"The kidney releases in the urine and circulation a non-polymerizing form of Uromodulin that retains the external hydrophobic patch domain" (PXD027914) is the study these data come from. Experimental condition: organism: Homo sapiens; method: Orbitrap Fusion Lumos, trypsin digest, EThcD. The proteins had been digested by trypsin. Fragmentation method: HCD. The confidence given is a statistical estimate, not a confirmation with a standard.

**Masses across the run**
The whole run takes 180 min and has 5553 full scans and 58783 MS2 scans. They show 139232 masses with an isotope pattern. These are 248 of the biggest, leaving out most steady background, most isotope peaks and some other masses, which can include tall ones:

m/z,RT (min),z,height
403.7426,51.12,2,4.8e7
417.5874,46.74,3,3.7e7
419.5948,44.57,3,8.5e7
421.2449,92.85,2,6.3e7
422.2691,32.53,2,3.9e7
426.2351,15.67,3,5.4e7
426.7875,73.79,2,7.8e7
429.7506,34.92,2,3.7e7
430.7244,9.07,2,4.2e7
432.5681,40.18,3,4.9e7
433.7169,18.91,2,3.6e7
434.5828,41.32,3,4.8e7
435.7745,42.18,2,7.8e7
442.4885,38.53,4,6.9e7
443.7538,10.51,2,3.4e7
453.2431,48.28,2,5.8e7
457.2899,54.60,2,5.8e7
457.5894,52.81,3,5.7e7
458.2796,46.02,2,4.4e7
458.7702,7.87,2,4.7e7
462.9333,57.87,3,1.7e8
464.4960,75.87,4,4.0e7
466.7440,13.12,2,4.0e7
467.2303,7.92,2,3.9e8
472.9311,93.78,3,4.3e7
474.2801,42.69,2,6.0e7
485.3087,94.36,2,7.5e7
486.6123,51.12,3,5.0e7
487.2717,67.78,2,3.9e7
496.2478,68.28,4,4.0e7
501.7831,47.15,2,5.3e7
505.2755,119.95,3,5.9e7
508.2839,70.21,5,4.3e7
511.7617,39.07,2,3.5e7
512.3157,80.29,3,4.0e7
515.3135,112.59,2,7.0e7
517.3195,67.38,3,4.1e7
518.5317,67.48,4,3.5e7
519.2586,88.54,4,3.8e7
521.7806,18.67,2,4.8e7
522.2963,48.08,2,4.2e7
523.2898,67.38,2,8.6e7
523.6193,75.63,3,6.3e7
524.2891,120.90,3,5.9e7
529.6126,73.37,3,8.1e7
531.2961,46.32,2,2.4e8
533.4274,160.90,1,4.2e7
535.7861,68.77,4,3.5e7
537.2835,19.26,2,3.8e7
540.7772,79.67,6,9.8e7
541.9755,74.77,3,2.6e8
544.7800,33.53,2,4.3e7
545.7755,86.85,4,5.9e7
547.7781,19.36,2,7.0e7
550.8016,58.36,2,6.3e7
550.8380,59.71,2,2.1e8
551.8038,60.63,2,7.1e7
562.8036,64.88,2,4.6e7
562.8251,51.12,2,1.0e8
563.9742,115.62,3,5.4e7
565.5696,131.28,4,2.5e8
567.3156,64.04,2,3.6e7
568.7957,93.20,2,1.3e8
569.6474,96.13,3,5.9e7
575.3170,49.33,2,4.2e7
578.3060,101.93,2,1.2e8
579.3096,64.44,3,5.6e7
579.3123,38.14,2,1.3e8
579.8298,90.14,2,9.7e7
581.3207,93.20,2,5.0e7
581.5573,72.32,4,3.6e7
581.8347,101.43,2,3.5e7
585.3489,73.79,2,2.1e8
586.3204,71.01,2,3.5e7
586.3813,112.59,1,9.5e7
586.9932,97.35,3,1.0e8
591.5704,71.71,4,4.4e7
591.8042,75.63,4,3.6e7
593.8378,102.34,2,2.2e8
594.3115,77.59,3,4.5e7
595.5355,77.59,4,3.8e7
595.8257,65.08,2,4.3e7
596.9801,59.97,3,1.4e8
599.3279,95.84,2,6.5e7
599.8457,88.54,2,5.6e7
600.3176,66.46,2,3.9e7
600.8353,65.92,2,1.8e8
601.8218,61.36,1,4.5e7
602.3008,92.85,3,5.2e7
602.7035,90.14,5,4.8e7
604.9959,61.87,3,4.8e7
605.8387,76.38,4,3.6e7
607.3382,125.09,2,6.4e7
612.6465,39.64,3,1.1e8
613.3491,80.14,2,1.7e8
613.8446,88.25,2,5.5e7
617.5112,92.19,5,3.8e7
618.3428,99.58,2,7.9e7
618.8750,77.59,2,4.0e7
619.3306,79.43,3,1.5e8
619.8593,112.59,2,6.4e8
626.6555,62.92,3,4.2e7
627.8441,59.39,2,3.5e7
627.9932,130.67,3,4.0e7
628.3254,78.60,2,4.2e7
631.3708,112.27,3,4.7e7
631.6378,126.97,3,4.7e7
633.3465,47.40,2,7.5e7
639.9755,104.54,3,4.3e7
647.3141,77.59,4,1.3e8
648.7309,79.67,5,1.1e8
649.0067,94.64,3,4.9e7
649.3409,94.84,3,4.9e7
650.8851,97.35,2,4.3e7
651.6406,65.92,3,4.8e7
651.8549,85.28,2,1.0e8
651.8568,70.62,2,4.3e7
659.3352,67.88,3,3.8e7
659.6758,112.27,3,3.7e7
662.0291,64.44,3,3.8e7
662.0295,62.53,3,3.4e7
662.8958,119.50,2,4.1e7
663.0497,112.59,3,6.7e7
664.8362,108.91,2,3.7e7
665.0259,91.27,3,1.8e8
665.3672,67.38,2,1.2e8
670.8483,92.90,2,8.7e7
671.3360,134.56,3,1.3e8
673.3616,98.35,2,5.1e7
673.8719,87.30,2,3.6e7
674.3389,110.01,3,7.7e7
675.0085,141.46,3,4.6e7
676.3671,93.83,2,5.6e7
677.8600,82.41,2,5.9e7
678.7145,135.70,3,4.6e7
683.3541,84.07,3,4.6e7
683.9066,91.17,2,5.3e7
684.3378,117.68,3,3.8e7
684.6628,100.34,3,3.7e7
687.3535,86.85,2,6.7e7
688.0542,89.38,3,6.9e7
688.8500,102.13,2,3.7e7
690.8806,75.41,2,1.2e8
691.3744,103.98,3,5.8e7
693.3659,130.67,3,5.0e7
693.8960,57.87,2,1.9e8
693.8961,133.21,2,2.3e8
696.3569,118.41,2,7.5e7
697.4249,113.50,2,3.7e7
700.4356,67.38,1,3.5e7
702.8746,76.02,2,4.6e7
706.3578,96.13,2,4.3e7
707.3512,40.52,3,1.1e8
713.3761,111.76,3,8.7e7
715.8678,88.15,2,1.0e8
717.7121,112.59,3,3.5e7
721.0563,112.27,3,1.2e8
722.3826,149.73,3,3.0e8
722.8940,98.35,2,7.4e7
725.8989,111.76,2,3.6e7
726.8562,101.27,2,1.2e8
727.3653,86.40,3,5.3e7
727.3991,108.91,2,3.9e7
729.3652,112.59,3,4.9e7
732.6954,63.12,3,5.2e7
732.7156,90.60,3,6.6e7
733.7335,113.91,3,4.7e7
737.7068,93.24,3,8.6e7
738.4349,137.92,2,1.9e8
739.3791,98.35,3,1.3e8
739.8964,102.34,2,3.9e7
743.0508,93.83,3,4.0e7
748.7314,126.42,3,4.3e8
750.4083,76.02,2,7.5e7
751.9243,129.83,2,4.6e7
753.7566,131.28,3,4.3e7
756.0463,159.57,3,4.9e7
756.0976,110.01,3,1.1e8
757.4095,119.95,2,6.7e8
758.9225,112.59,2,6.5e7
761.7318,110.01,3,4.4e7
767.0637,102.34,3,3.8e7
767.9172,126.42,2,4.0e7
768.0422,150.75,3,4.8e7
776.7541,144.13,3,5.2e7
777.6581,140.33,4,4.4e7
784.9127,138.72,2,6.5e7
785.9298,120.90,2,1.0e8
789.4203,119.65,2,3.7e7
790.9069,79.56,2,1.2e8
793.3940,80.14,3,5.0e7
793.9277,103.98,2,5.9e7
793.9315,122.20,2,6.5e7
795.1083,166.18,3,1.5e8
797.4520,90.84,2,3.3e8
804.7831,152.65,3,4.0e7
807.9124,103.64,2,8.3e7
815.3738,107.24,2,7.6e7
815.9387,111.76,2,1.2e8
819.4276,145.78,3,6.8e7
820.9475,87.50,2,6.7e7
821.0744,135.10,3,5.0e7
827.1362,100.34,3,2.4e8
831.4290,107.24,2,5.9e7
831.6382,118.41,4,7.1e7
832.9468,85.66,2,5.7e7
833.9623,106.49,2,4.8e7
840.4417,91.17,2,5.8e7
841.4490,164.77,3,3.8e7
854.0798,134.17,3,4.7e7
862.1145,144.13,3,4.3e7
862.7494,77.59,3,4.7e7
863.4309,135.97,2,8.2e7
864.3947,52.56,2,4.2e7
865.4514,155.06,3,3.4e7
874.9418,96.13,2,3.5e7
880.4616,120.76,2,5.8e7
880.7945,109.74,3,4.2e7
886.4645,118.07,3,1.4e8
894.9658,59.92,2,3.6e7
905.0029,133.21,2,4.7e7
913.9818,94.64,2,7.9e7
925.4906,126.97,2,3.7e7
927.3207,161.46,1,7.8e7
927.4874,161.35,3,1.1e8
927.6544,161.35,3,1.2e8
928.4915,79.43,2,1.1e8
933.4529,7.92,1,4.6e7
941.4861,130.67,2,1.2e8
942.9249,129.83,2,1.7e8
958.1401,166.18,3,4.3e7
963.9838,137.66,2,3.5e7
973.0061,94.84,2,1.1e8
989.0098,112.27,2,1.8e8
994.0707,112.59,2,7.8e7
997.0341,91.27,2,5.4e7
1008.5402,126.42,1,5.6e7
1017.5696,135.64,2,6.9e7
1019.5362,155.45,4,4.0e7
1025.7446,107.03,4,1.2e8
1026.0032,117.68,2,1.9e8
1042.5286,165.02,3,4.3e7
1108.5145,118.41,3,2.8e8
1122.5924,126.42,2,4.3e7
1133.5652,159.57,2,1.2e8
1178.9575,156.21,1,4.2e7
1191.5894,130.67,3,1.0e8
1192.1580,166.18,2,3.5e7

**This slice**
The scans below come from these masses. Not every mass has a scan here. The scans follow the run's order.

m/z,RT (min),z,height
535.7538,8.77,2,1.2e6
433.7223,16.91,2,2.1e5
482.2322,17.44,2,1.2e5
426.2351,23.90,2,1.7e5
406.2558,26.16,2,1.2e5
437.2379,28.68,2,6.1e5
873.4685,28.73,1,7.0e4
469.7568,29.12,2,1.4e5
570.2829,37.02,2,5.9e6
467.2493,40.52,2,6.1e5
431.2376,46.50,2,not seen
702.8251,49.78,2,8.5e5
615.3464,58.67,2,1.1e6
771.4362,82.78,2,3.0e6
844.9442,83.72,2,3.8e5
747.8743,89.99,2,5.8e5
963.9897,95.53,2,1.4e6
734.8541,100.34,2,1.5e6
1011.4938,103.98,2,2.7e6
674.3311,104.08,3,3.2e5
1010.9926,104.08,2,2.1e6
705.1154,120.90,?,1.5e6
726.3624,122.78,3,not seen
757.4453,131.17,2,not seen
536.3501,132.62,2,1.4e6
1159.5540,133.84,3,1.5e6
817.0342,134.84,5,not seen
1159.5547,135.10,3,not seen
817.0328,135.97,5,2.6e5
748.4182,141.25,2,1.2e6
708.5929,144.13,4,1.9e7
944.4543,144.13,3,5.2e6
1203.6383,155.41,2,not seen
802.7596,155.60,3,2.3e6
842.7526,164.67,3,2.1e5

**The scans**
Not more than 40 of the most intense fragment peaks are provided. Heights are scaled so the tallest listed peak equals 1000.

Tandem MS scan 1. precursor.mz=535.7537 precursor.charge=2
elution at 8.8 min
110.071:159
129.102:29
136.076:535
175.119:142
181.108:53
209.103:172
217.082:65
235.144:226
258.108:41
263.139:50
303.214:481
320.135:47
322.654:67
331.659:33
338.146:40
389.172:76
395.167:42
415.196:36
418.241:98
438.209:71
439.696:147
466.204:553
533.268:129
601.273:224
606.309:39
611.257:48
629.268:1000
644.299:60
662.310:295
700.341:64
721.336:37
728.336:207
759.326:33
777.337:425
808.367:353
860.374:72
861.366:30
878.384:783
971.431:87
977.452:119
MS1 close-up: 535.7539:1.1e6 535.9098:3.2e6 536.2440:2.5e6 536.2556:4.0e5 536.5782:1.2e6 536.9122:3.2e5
Possible identities:
- VYSDAESTAK (confidence 0.80)
Identified fragments:
ion	m/z
Imm-Y	136.076
y8	808.367
a2	235.144
y9	971.431
b2	263.139
y6	606.309
y7	721.336
y1-H2O	129.102

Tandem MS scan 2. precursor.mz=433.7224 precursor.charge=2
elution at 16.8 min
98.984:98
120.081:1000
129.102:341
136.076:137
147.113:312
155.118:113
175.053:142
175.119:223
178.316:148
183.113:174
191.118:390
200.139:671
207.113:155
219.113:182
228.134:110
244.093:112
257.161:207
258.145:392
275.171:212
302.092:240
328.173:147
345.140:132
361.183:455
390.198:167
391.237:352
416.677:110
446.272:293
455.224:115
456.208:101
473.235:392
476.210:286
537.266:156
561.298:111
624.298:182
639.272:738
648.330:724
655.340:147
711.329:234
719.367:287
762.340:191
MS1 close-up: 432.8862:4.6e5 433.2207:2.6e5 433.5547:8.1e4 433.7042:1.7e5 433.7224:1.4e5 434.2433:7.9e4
Possible identities:
- FASDVTAR (confidence 0.99)
Identified fragments:
ion	m/z
Imm-F	120.081
y6	648.330
a2	191.118
y4	446.272
y7	719.367
y1	175.119
b2	219.113
y5	561.298
Probable second peptide in the scan: KTNELSSFDQK, charge 3, m/z 432.89; its peaks: y1 147.113, y2 275.171, y3 390.198, b4 473.235, y4 537.266, y5 624.298, y6 711.329

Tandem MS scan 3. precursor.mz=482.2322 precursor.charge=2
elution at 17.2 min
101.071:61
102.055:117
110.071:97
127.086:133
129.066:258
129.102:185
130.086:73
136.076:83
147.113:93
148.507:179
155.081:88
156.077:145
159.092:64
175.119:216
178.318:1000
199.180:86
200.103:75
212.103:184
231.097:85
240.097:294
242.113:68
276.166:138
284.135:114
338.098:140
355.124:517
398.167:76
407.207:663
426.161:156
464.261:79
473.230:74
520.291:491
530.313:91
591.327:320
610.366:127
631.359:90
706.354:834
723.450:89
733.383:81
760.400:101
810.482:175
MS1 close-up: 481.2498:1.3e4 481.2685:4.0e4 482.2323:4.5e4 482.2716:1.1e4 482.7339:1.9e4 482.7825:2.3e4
Possible identities:
- EQDAIMTR (confidence 0.99)
Identified fragments:
ion	m/z
y6	706.354
y3	407.207
b3-H2O	355.124
y4	520.291
y5	591.327
b2-H2O	240.097
y1	175.119
b4-H2O	426.161
y2	276.166
a1	102.055
prec-H2O 2+	473.230
Imm-Q	101.071
Probable second peptide in the scan: GPSLVNHLK, charge 2, m/z 482.78; its peaks: y1 147.113, b2 155.081, b3 242.113, y5 610.366, y6 723.450, y7 810.482

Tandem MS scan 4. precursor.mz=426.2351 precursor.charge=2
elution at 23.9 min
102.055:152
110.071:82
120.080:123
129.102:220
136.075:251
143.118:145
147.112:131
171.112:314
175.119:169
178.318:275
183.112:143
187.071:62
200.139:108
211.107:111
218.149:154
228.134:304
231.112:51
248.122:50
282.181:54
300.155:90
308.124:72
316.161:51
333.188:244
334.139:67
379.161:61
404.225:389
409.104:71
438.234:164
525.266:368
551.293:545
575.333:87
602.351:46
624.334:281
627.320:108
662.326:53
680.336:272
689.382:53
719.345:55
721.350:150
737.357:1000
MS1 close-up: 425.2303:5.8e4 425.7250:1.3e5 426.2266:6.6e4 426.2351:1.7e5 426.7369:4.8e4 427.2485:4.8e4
Possible identities:
- LNVSGYAK (confidence 0.99)
Identified fragments:
ion	m/z
y5	525.266
b2	228.134
y6	624.334
Imm-Y	136.075
y1-H2O	129.102
y4	438.234
y2	218.149
y7-NH3	721.350
y1	147.112
b2-NH3	211.107
a2	200.139
int SGY	308.124
int SGYA	379.161

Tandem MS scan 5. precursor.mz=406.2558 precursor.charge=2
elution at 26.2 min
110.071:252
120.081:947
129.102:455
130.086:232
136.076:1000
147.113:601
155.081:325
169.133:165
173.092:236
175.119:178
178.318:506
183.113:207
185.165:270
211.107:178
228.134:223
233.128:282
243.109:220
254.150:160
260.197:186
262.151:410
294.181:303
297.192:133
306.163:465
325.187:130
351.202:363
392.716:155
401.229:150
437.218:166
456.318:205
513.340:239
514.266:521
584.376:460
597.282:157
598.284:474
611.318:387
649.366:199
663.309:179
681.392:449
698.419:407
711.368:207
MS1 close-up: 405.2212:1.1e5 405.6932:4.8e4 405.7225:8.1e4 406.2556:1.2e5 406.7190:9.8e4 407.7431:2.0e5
Possible identities:
- LNAGPVIK (confidence 0.99)
Identified fragments:
ion	m/z
y1	147.113
y6	584.376
y1-H2O	129.102
y7-NH3	681.392
y7	698.419
y5	513.340
y1-NH3	130.086
b2	228.134
int NAG	243.109
y4	456.318
y2	260.197
b2-NH3	211.107
int GPV	254.150
int AGPV	325.187

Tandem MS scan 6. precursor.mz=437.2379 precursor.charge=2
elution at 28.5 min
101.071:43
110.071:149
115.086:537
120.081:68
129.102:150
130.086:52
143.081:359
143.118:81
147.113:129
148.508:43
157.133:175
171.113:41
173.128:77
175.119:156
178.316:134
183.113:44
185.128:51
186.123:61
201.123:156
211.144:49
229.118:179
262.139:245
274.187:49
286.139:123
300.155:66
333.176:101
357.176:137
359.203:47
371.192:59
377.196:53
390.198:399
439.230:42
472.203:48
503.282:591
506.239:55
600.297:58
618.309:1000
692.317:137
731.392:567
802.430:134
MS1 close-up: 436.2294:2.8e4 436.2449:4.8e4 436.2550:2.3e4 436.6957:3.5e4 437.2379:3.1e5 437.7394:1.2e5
Possible identities:
- AAIDLGADK (confidence 0.99)
Identified fragments:
ion	m/z
y6	618.309
y5	503.282
y7	731.392
a2	115.086
y4	390.198
b2	143.081
y2	262.139
int ID	229.118
int AI-CO	157.133
int ID-CO	201.123
y1-H2O	129.102
int DLGA	357.176
y8	802.430
y1	147.113
int DLG	286.139
y3	333.176
int LG-CO	143.118
int AID	300.155
b4	371.192
y6-H2O	600.297
y1-NH3	130.086
int AI	185.128
int LG	171.113

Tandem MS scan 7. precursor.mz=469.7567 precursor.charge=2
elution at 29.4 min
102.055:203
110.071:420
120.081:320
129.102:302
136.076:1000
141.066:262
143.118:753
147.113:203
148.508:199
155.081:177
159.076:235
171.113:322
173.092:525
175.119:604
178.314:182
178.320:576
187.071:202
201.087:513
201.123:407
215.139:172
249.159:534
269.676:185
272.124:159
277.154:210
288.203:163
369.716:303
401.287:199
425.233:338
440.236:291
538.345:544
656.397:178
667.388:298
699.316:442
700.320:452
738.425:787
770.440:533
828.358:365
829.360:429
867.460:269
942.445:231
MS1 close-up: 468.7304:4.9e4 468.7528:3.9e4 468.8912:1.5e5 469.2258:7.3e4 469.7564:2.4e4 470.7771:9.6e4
Possible identities:
- AEAEHLLR (confidence 0.50)
- AEAEHLIR (confidence 0.50)
Identified fragments (best match):
ion	m/z
y6	738.425
y1	175.119
y4	538.345
a2	173.092
b2	201.087
Imm-H	110.071
y7-H2O 2+	425.233
y6 2+	369.716
y5	667.388
y7	867.460
Imm-E	102.055
y3	401.287
y4 2+	269.676
y2	288.203
b3	272.124

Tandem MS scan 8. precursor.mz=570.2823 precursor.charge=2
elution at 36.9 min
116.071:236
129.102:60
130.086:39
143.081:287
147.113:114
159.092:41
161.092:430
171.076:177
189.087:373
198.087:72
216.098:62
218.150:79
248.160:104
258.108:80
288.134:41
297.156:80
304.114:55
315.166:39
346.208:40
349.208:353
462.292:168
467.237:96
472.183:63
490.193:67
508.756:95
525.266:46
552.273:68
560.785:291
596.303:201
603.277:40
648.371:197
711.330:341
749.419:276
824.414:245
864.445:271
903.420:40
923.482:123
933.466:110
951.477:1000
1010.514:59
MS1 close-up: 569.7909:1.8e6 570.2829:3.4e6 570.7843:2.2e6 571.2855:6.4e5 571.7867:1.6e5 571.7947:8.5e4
Possible identities: unidentified

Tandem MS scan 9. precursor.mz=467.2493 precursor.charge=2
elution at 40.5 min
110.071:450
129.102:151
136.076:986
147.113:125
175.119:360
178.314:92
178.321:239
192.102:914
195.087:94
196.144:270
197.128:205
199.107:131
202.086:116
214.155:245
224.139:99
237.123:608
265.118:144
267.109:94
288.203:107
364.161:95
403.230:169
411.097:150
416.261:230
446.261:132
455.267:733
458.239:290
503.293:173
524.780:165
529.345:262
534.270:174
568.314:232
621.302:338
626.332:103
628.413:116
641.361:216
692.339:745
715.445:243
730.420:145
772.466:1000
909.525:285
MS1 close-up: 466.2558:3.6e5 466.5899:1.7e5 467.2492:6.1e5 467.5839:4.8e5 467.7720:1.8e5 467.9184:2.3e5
Possible identities:
- QIASMLDR (confidence 0.90)
Identified fragments:
ion	m/z
y6	692.339
y1	175.119
y5	621.302
prec-H2O 2+	458.239
a2	214.155
y4	534.270
y3	403.230
b6-H2O	626.332
b2-H2O	224.139

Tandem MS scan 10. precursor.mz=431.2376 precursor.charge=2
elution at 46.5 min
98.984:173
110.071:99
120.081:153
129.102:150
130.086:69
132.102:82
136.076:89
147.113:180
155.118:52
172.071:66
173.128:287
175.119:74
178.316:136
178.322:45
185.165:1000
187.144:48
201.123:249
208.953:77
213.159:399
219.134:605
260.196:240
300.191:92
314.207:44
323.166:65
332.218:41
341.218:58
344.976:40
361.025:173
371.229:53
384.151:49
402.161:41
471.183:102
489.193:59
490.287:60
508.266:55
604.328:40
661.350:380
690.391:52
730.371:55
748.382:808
Possible identities:
- (+43.01)-QLSETLK (confidence 0.35)
- SLSNAELK (confidence 0.15)
- GNPFWLK (confidence 0.05)
Identified fragments (best match):
ion	m/z
y2	260.196
y1	147.113
y1-H2O	129.102
y1-NH3	130.086
b1	172.071
y4	490.287

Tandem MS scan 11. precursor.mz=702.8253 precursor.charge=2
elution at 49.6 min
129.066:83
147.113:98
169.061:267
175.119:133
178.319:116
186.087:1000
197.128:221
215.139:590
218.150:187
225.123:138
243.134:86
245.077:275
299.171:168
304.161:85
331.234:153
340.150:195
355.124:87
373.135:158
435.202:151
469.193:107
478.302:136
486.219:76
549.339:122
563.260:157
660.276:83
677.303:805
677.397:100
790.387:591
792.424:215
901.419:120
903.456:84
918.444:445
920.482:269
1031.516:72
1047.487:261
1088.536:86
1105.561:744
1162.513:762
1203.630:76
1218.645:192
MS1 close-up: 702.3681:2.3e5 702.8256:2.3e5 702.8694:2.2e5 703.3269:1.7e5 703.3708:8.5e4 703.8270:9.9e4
Possible identities:
- EIDEQINQMER (confidence 0.99)
Identified fragments:
ion	m/z
y5	677.303
y9	1162.513
y6	790.387
a2	215.139
y7	918.444
int DE	245.077
y8	1047.487
b3-H2O	340.150
int DEQ	373.135
y4	563.260
y3	435.202
b2-H2O	225.123
y1	175.119
y7-NH3	901.419
b4-H2O	469.193
int DEQ-H2O	355.124
b2	243.134
y2	304.161
y5-NH3	660.276
int IDEQ	486.219
Probable second peptide in the scan: GQIGQQDQAFLAK, charge 2, m/z 702.37; its peaks: y1 147.113, b2 186.087, y2 218.150, b3 299.171, y3 331.234, y4 478.302, y5 549.339, y6 677.397, y7 792.424, y8 920.482, y10 1105.561, y11 1218.645

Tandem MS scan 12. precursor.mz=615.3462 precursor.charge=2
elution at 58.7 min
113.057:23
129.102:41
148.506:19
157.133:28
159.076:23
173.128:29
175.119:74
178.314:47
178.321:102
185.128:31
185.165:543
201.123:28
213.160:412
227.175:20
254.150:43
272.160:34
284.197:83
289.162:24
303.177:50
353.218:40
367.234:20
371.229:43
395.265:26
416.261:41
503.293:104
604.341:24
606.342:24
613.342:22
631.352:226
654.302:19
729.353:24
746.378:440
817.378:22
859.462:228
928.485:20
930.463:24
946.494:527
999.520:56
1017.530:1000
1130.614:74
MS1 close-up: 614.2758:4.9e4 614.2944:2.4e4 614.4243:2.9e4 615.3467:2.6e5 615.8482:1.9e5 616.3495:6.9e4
Possible identities:
- VLASLDQSLQR (confidence 0.99)
Identified fragments:
ion	m/z
y9	1017.530
a2	185.165
y8	946.494
y6	746.378
b2	213.160
y7	859.462
y5	631.352
y4	503.293
b3	284.197
y10	1130.614
y1	175.119
y9-H2O	999.520
y2	303.177
int LAS-H2O	254.150
b4	371.229
y3	416.261
b4-H2O	353.218
int LAS	272.160
int LA	185.128
int SL-CO	173.128
int LA-CO	157.133
int SL	201.123
prec-H2O 2+	606.342
y6-NH3	729.353
int AS	159.076
y5-H2O	613.342
y8-H2O	928.485

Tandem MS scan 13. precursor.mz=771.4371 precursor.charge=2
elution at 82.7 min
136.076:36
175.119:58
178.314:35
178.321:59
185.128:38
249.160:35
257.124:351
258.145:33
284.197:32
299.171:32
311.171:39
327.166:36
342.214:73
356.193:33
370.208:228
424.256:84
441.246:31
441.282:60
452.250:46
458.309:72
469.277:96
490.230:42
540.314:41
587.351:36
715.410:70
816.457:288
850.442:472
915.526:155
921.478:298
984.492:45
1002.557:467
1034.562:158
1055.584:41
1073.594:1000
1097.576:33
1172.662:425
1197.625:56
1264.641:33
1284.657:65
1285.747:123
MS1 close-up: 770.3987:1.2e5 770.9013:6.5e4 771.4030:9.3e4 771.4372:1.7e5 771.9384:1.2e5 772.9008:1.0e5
Possible identities:
- AGQLVASVTQEGLIR (confidence 0.99)
Identified fragments:
ion	m/z
y10	1073.594
y9	1002.557
y11	1172.662
b3	257.124
y7	816.457
b4	370.208
y8	915.526
y12	1285.747
b5	469.277
a4	342.214
y4	458.309
y6	715.410
y4-NH3	441.282
y1	175.119
b5-NH3	452.250
y10-H2O	1055.584
b6	540.314
y5	587.351
int VAS	258.145
int LVA	284.197
int GQL	299.171

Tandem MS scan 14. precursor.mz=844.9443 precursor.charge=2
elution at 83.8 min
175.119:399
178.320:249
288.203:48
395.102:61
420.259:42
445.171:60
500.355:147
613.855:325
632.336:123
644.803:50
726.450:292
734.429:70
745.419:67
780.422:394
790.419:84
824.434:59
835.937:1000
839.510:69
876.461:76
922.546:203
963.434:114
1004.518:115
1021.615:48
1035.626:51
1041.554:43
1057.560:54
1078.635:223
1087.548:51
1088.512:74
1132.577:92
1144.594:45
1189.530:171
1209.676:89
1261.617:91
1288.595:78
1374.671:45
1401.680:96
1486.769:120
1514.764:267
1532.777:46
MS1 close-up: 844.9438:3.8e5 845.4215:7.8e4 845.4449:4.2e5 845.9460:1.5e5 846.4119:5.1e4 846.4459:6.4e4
Possible identities:
- EGFEMGVGRPEVIIR (confidence 0.99)
Identified fragments:
ion	m/z
prec-H2O 2+	835.937
y1	175.119
y14 2+	780.422
y11 2+	613.855
y6	726.450
b14	1514.764
y10-NH3	1078.635
y8-NH3	922.546
b11	1189.530
y4	500.355
a14	1486.769
b9	963.434
b13	1401.680
y11-NH3	1209.676
b12	1288.595
b4-H2O	445.171
b12 2+	644.803
y9-NH3	1021.615
y2	288.203

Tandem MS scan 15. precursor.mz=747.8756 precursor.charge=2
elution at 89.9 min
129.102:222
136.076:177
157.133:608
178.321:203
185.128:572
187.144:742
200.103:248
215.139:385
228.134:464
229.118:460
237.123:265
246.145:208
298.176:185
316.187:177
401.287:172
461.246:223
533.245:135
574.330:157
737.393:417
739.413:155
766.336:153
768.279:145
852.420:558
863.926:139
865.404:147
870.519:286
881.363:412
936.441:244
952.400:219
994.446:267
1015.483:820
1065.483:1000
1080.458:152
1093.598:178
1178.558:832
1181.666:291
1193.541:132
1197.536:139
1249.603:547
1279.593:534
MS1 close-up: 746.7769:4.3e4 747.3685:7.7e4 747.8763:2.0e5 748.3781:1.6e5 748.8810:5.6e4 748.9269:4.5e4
Possible identities:
- ALLDADEHAELAQV (confidence 0.99)
Identified fragments:
ion	m/z
b10	1065.483
b11	1178.558
a2	157.133
b2	185.128
b12	1249.603
y2-H2O	228.134
y2-NH3	229.118
y9-NH3	994.446
b9	936.441
y2	246.145
b8	865.404
y11	1197.536
b10 2+	533.245

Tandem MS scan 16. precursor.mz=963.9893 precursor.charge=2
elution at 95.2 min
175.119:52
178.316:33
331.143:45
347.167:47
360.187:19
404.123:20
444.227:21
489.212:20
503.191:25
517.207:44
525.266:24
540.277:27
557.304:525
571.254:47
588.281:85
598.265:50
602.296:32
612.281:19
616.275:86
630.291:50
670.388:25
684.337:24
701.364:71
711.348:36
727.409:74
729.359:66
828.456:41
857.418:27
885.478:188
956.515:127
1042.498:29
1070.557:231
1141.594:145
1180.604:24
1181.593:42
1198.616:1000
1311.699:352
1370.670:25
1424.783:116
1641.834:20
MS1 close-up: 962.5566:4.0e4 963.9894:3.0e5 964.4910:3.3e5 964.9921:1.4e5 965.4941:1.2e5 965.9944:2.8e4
Possible identities:
- VGEGC(+57.02)LIGANAGTGIPLGDR (confidence 0.99)
Identified fragments:
ion	m/z
y13	1198.616
y5	557.304
y14	1311.699
y11	1070.557
y9	885.478
y12	1141.594
y10	956.515
y15	1424.783
b6	616.275
a6	588.281
y7	727.409
a7	701.364
b7	729.359
y1	175.119
b6-H2O	598.265
y3	347.167
int GC(+57.02)L	331.143
y13-NH3	1181.593
y8	828.456
b7-H2O	711.348
b11	1042.498
y5-NH3	540.277
b9	857.418
b15	1370.670
b5	503.191
y6	670.388
y13-H2O	1180.604
int GC(+57.02)LI	444.227
y17	1641.834
int GEGC(+57.02)	404.123

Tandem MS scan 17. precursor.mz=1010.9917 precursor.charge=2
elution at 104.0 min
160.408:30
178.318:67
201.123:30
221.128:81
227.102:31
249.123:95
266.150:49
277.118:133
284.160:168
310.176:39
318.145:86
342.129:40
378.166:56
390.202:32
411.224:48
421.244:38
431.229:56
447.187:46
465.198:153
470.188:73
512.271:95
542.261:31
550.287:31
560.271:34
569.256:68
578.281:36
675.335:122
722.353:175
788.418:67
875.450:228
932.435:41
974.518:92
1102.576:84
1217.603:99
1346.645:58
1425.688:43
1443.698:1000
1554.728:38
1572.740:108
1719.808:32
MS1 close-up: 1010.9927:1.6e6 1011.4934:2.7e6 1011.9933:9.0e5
Possible identities:
- ISTFEPEDQVTLYTSYK (confidence 0.98)
Identified fragments:
ion	m/z
y12	1443.698
y7	875.450
y12 2+	722.353
b3-H2O	284.160
int STFE	465.198
int FE	277.118
b6	675.335
y13	1572.740
y10	1217.603
int TF	249.123
y8	974.518
y9	1102.576
int TF-CO	221.128
int PEDQ	470.188
int PEDQV	569.256
y11	1346.645
b4-H2O	431.229
int TFE	378.166
y12-H2O	1425.688
int PED	342.129
y2	310.176
y13-H2O	1554.728
b5	578.281
b5-H2O	560.271
y14	1719.808
int EP	227.102
a5	550.287
b2	201.123

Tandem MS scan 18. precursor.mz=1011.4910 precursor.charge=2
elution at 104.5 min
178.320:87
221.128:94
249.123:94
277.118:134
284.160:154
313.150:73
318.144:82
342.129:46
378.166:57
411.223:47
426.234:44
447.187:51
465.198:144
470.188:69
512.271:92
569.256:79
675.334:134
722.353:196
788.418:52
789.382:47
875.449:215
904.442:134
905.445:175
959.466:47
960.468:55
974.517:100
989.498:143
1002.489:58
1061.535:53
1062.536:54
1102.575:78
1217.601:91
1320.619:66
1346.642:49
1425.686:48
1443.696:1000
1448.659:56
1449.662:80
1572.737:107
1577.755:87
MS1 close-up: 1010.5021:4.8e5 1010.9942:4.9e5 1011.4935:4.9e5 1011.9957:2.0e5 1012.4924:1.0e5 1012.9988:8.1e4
Possible identities:
- ISTFEPEDQVTLYTSYK picked at isotope +1 (confidence 0.90)
Identified fragments:
ion	m/z
y12	1443.696
y7	875.449
y12 2+	722.353
b3-H2O	284.160
int STFE	465.198
b6	675.334
int FE	277.118
y13	1572.737
y8	974.517
int TF-CO	221.128
int TF	249.123
y10	1217.601
int PEDQV	569.256
y9	1102.575
int PEDQ	470.188
int TFE	378.166
y11	1346.642
y12-H2O	1425.686
int PED	342.129

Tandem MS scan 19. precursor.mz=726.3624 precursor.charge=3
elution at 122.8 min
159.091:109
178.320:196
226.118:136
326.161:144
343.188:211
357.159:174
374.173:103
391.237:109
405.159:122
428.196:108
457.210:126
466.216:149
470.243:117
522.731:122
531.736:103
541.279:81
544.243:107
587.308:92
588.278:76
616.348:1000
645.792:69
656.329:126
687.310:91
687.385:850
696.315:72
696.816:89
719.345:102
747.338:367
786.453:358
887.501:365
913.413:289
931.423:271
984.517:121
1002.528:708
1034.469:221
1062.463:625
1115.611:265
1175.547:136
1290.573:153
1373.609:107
Possible identities:
- WRPFC(+57.02)PSMLDTVAPQMIK (confidence 0.99)
Identified fragments:
ion	m/z
y5	616.348
y6	687.385
y9	1002.528
b8	1062.463
b5	747.338
y8	887.501
y7	786.453
b7-H2O	913.413
b7	931.423
y10	1115.611
a8	1034.469
b2	343.188
int PQM	357.159
b10	1290.573
b7 2+	466.216
b2-NH3	326.161
int PQ	226.118
b9	1175.547
b7-H2O 2+	457.210
int PFC(+57.02)	405.159
b8-H2O 2+	522.731
y9-H2O	984.517
int PQMI	470.243
Imm-W	159.091
y3	391.237
int APQM	428.196
int PSMLD	544.243
b11-H2O	1373.609
b8 2+	531.736
b5 2+	374.173
a5	719.345
b4	587.308
b11-H2O 2+	687.310
b11 2+ iso1	696.816
b9 2+	588.278
b11 2+	696.315
b10 2+	645.792

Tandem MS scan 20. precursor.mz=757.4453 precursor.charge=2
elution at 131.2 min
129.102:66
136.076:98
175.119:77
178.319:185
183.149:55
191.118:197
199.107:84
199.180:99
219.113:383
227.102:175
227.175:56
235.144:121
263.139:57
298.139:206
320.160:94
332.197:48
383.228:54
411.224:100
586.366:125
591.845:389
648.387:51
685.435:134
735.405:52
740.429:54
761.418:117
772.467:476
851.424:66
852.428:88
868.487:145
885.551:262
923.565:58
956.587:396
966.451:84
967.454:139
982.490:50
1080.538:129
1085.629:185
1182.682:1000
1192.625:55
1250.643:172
Possible identities:
- AFLPEALSVQVLAR (confidence 0.90)
Identified fragments:
ion	m/z
y11	1182.682
y7	772.467
y9	956.587
y11 2+	591.845
b2	219.113
y8	885.551
int PEA	298.139
a2	191.118
y10	1085.629
int PE	227.102
y6	685.435
y5	586.366
int LPEA	411.224
int PE-CO	199.107
y1	175.119
y12 2+	648.387
b3	332.197
Probable second peptide in the scan: YVGLIDGLIDYDR, charge 2, m/z 756.39; its peaks: b2 263.139, b3 320.160, y7 851.424, y8 966.451, y10 1192.625

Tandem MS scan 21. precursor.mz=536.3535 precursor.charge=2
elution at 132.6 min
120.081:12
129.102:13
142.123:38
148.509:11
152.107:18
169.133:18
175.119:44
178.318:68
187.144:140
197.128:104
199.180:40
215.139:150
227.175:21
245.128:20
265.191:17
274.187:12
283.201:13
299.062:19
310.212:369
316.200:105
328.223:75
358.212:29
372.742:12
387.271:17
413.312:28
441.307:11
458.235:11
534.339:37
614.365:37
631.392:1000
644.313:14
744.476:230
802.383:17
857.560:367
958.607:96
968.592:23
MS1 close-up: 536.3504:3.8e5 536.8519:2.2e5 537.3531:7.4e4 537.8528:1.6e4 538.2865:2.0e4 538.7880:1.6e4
Possible identities:
- LTLLPFIVR (confidence 0.70)
- LTLLPFLVR (confidence 0.20)
Identified fragments (best match):
ion	m/z
y5	631.392
b3-H2O	310.212
y7	857.560
y6	744.476
b2	215.139
a2	187.144
y5 2+	316.200
b2-H2O	197.128
y8	958.607
b3	328.223
y1	175.119
int LL-CO	199.180
y4	534.339
y5-NH3	614.365
int LPF	358.212
a4	413.312
int LL	227.175
int PF	245.128
y3	387.271
y2	274.187
y6 2+	372.742
Imm-F	120.081
b4	441.307

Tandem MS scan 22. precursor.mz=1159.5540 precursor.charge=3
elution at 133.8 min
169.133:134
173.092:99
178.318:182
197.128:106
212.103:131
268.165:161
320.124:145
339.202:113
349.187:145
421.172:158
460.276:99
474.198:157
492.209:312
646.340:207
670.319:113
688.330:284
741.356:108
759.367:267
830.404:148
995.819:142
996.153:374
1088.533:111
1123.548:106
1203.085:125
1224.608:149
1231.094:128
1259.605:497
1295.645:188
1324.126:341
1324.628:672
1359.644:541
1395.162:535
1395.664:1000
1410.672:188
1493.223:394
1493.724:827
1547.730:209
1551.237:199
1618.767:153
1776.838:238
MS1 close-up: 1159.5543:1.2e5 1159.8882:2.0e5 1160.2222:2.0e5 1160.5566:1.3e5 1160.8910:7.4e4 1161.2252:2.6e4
Possible identities:
- ATGFDPVAAEGGSAAVEAVSAAHDAGTSSFVGEELAK (confidence 0.75)
- ATGFDPVAAEGGSAAVEAVGATHDAGTSSFVGEELAK (confidence 0.05)
- ATGFDPVAAEGGSASVEAVAAAHDAGTSSFVGEELAK (confidence 0.05)
Identified fragments (best match):
ion	m/z
y30 2+ iso1	1395.664
y32 2+ iso1	1493.724
y28 2+ iso1	1324.628
y29 2+	1359.644
y30 2+	1395.162
y27 2+	1259.605
y32 2+	1493.223
y28 2+	1324.126
b5	492.209
b7	688.330
b8	759.367
y18	1776.838
y15	1547.730
y6	646.340
y14	1410.672
y13	1295.645
int PVA	268.165
int TGFD	421.172
b5-H2O	474.198
y16	1618.767
y12	1224.608
b9	830.404
int GFD	320.124
int PV-CO	169.133
b3-H2O	212.103
y26 2+	1231.094
b7-H2O	670.319
int PVAA	339.202
b8-H2O	741.356
y23 2+	1123.548
int PV	197.128
y4	460.276
b2	173.092

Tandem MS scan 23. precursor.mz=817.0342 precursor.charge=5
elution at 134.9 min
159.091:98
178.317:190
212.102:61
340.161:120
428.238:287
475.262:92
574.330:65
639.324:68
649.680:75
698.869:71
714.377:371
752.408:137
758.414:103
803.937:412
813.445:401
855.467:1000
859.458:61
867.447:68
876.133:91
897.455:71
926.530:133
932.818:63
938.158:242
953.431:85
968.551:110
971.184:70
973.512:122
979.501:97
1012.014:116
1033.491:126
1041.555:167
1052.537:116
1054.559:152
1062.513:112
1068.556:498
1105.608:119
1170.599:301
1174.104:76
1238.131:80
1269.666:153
Possible identities:
- LRTDIDVLDEVWQDRPALPNQPIYQHLPPQATVSR (confidence 0.90)
Identified fragments:
ion	m/z
y8	855.467
b18 2+	1068.556
y14 2+	803.937
b7	813.445
b6	714.377
b10	1170.599
y8 2+	428.238
y24 3+	938.158
b9	1041.555
b11	1269.666
int PIYQHL	752.408
b8	926.530
y17 2+	973.512
int PNQ	340.161
y10	1105.608
b17 2+	1012.014
y27 3+	1052.537
y9	968.551
y7	758.414
Imm-W	159.091
y23 3+	876.133
b21 2+	1238.131
b20 2+	1174.104
y12 2+	698.869
y25 3+	971.184
int PIYQH	639.324
y15-NH3 2+	859.458
int PN	212.102

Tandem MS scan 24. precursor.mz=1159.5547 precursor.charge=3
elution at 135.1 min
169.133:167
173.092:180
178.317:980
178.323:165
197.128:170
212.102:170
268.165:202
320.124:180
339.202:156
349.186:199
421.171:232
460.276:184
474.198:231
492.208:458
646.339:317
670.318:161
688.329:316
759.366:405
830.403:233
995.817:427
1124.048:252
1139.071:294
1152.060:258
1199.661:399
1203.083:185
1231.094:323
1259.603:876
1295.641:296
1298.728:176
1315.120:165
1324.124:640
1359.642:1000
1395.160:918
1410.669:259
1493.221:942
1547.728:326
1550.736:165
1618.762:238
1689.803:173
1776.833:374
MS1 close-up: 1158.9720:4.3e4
Possible identities:
- ATGFDPVAAEGGSAAVEAVSAAHDAGTSSFVGEELAK (confidence 0.80)
- ATGFDPVAAEGGSASVEAVAAAHDAGTSSFVGEELAK (confidence 0.05)
Identified fragments (best match):
ion	m/z
y29 2+	1359.642
y32 2+	1493.221
y30 2+	1395.160
y27 2+	1259.603
y28 2+	1324.124
b5	492.208
b8	759.366
y18	1776.833
y15	1547.728
y26 2+	1231.094
y6	646.339
b7	688.329
y13	1295.641
y14	1410.669
y16	1618.762
b9	830.403
int TGFD	421.171
b5-H2O	474.198
int PVA	268.165
y4	460.276
int GFD	320.124
b2	173.092
y17	1689.803
b3-H2O	212.102
int PV	197.128
int PV-CO	169.133
y28-H2O 2+	1315.120
y33 2+	1550.736
b7-H2O	670.318
int PVAA	339.202

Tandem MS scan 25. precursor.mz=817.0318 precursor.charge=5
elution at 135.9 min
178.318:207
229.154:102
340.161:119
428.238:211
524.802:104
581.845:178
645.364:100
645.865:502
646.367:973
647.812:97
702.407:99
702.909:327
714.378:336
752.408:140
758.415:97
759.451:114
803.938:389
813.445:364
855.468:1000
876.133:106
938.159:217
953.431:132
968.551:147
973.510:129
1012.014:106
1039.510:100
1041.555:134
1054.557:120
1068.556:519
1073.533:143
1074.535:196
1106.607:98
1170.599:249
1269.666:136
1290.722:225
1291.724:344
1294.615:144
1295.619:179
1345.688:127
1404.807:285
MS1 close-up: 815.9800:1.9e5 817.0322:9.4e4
Same precursor as scan 23. Recurring here: that scan's y7, y8, y8 2+, y9, y14 2+, y17 2+, y23 3+ and y24 3+.
Possible identities:
- LRTDIDVLDEVWQDRPALPNQPIYQHLPPQATVSR (confidence 0.90)
Identified fragments:
ion	m/z
y8	855.468
b18 2+	1068.556
y14 2+	803.938
b7	813.445
b6	714.378
b10	1170.599
y24 3+	938.159
y8 2+	428.238
y9	968.551
int PIYQHL	752.408
b11	1269.666
b9	1041.555
y17 2+	973.510
int PNQ	340.161
b17 2+	1012.014
y23 3+	876.133
y7	758.415

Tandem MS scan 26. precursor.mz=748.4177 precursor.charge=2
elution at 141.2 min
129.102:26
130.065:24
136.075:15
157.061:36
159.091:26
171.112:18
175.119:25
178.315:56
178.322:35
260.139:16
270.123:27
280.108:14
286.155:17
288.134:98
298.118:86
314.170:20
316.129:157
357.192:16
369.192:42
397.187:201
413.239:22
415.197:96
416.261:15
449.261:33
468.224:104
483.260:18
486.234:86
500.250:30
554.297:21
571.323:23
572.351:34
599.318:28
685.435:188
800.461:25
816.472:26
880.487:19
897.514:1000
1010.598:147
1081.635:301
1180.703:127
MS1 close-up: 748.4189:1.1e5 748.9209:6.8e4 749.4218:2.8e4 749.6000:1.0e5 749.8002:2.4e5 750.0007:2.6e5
Possible identities:
- EWVALPDLGVAGLR (confidence 0.99)
Identified fragments:
ion	m/z
y9	897.514
y11	1081.635
b3-H2O	397.187
y7	685.435
b2	316.129
y10	1010.598
y12	1180.703
b4-H2O	468.224
a2	288.134
b3	415.197
b4	486.234
b2-H2O	298.118
y6	572.351
y9 2+	449.261
b5	599.318
Imm-W	159.091
y1	175.119
y8	800.461
a5	571.323
y9-NH3	880.487
int VA	171.112
int WV	286.155
int WVA	357.192
y4	416.261

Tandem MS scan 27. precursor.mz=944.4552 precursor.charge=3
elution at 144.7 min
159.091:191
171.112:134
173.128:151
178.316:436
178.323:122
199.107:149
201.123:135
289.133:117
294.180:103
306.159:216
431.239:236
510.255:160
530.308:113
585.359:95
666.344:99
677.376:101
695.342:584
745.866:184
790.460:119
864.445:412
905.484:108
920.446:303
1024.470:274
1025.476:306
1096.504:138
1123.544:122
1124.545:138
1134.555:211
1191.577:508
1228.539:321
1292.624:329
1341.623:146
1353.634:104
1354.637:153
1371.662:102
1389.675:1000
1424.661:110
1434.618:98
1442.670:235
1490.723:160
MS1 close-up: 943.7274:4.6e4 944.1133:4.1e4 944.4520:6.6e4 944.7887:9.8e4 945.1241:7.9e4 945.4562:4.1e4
Possible identities:
- WFNDEKGFGFITPTGGGDDLFVHFK (confidence 0.99)
Identified fragments:
ion	m/z
y13	1389.675
y13 2+	695.342
y11	1191.577
y12	1292.624
b10	1228.539
y3	431.239
b12	1442.670
a2	306.159
y10	1134.555
Imm-W	159.091
y14 2+	745.866
y14	1490.723
int TP	199.107
b11	1341.623
int TP-CO	171.112
y6	790.460
y4	530.308
b12-H2O	1424.661
y7	905.484
y2	294.180
y13-H2O	1371.662
y5	677.376

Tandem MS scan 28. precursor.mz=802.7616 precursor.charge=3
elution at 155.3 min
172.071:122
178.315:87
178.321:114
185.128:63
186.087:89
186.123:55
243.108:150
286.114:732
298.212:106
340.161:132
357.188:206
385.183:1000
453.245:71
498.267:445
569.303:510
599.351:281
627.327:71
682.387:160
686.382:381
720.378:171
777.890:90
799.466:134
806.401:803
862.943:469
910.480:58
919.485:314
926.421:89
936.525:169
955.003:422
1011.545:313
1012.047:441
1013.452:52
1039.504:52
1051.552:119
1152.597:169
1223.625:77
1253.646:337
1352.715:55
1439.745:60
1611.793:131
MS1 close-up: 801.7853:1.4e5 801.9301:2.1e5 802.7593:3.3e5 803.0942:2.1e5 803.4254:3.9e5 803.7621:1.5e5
Possible identities:
- (+43.01)-GANVLALLGDSVTTDHISPAGNIK (confidence 0.90)
Identified fragments:
ion	m/z
b4	385.183
y16 2+	806.401
b3	286.114
b6	569.303
y17 2+	862.943
b5	498.267
y20 2+ iso1	1012.047
y19 2+	955.003
y7	686.382
y12	1253.646
y18 2+	919.485
y20 2+	1011.545
y6	599.351
a4	357.188
y14 2+	720.378
y9	936.525
y11	1152.597
b7	682.387
int AGN	243.108
y8	799.466
int PAGN	340.161
y16	1611.793
b2	172.071
y10	1051.552
int LAL	298.212
y15 2+	777.890
int AN	186.087
int PAGNI	453.245
y12 2+	627.327
int LA	185.128
y14	1439.745
y18-H2O 2+	910.480
y13	1352.715

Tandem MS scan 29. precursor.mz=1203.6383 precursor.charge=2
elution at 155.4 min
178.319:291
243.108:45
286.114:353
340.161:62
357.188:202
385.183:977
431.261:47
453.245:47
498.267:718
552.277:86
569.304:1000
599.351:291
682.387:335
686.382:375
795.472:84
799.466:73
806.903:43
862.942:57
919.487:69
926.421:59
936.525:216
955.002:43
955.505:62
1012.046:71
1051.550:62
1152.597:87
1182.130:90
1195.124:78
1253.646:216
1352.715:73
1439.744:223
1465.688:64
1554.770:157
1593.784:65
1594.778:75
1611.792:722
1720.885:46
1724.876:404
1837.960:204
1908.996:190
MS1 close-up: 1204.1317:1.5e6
The same neutral mass as scan 28, in a different charge state and at about the same time. The peaks in common include that scan's y11, y12, y13, y14, y16, y17 2+, y18 2+ and y19 2+.
Possible identities:
- (+43.01)-GANVLALLGDSVTTDHISPAGNIK (confidence 0.90)
Identified fragments:
ion	m/z
b6	569.304
b4	385.183
y16	1611.792
b5	498.267
y17	1724.876
y7	686.382
b3	286.114
b7	682.387
y6	599.351
y14	1439.744
y9	936.525
y12	1253.646
y18	1837.960
a4	357.188
y19	1908.996
y15	1554.770
y11	1152.597
b6-NH3	552.277
b8	795.472
prec-NH3 2+	1195.124
y16-NH3	1594.778
y13	1352.715
y8	799.466
y18 2+	919.487
y16-H2O	1593.784
y10	1051.550
y19 2+ iso1	955.505
int PAGN	340.161
y17 2+	862.942
y4	431.261
int PAGNI	453.245
b17	1720.885
int AGN	243.108
y19 2+	955.002

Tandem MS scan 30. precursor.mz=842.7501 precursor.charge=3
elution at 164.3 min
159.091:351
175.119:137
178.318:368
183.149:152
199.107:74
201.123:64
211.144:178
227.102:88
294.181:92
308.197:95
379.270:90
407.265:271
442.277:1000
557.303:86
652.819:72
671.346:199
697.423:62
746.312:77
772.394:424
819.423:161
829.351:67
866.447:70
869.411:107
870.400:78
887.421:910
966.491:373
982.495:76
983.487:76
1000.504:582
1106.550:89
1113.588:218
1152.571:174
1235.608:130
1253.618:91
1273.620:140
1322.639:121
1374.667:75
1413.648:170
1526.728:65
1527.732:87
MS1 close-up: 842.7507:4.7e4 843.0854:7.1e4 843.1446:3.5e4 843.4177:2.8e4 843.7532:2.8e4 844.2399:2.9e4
Possible identities:
- LPPVPEGEFWTC(+57.02)LLDTNDPAVR (confidence 0.98)
Identified fragments:
ion	m/z
y4	442.277
y8	887.421
y9	1000.504
y7	772.394
b9	966.491
Imm-W	159.091
b4	407.265
y10	1113.588
y6	671.346
b2	211.144
b10	1152.571
b12	1413.648
b8	819.423
a2	183.149
y11	1273.620
y1	175.119
b11-H2O	1235.608
y8-H2O	869.411
b3	308.197
int PPV	294.181
b11	1253.618
a4	379.270
int PE	227.102
b13 iso1	1527.732
y5	557.303
y8-NH3	870.400
int PEGEFW	746.312
y9-NH3	983.487
y9-H2O	982.495
y12	1374.667
int PE-CO	199.107
b13	1526.728

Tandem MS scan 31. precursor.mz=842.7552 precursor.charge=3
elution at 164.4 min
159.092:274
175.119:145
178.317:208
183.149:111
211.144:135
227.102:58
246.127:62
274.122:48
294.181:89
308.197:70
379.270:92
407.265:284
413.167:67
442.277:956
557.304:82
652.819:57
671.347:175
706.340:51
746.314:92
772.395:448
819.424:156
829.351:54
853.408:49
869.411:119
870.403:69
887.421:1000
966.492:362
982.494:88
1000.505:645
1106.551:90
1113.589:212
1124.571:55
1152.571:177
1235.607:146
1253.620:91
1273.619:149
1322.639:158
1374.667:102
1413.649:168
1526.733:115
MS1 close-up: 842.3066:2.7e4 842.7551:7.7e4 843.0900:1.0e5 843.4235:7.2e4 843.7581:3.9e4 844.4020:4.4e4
The same precursor as scan 30 and at about the same time. The peaks in common include that scan's y5, y6, y7, y8, y9, y10, y11 and y12.
Possible identities:
- LPPVPEGEFWTC(+57.02)LLDTNDPAVR (confidence 0.90)
Identified fragments:
ion	m/z
y8	887.421
y4	442.277
y9	1000.505
y7	772.395
b9	966.492
b4	407.265
Imm-W	159.092
y10	1113.589
b10	1152.571
y6	671.347
b12	1413.649
b8	819.424
y11	1273.619
b11-H2O	1235.607
y1	175.119
b2	211.144
y8-H2O	869.411
b13	1526.733
a2	183.149
y12	1374.667
int PEGEFW	746.314
a4	379.270
b11	1253.620
int PPV	294.181
y9-H2O	982.494
y5	557.304
b3	308.197
y8-NH3	870.403
int PEGE	413.167
int C(+57.02)L-CO	246.127
int PE	227.102
a10	1124.571
int C(+57.02)L	274.122

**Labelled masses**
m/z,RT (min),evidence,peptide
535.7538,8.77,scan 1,VYSDAESTAK (uncertain)
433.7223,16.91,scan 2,FASDVTAR
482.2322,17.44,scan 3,EQDAIMTR
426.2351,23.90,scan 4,LNVSGYAK
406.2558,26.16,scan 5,LNAGPVIK
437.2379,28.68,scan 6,AAIDLGADK
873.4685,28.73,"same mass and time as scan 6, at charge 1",AAIDLGADK
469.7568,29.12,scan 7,AEAEHLLR (I or L uncertain)
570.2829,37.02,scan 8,unknown
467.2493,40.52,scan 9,QIASMLDR
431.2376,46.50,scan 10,(+43.01)-QLSETLK (only a guess)
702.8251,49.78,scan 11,EIDEQINQMER
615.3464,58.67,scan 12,VLASLDQSLQR
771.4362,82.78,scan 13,AGQLVASVTQEGLIR
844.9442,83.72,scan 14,EGFEMGVGRPEVIIR
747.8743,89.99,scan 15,ALLDADEHAELAQV
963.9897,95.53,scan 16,VGEGC(+57.02)LIGANAGTGIPLGDR
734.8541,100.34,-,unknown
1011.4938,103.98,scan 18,ISTFEPEDQVTLYTSYK picked at isotope +1
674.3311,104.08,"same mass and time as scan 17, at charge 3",ISTFEPEDQVTLYTSYK
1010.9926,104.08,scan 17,ISTFEPEDQVTLYTSYK
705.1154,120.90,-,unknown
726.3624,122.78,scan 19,WRPFC(+57.02)PSMLDTVAPQMIK
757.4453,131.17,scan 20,AFLPEALSVQVLAR
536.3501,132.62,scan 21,LTLLPFIVR (I or L uncertain)
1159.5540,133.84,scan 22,ATGFDPVAAEGGSAAVEAVSAAHDAGTSSFVGEELAK (uncertain)
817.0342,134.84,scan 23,LRTDIDVLDEVWQDRPALPNQPIYQHLPPQATVSR
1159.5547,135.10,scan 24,ATGFDPVAAEGGSAAVEAVSAAHDAGTSSFVGEELAK (uncertain)
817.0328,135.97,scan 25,LRTDIDVLDEVWQDRPALPNQPIYQHLPPQATVSR
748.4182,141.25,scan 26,EWVALPDLGVAGLR
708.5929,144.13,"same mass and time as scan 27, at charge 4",WFNDEKGFGFITPTGGGDDLFVHFK
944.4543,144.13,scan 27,WFNDEKGFGFITPTGGGDDLFVHFK
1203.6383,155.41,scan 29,(+43.01)-GANVLALLGDSVTTDHISPAGNIK
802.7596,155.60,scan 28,(+43.01)-GANVLALLGDSVTTDHISPAGNIK
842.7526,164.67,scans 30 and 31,LPPVPEGEFWTC(+57.02)LLDTNDPAVR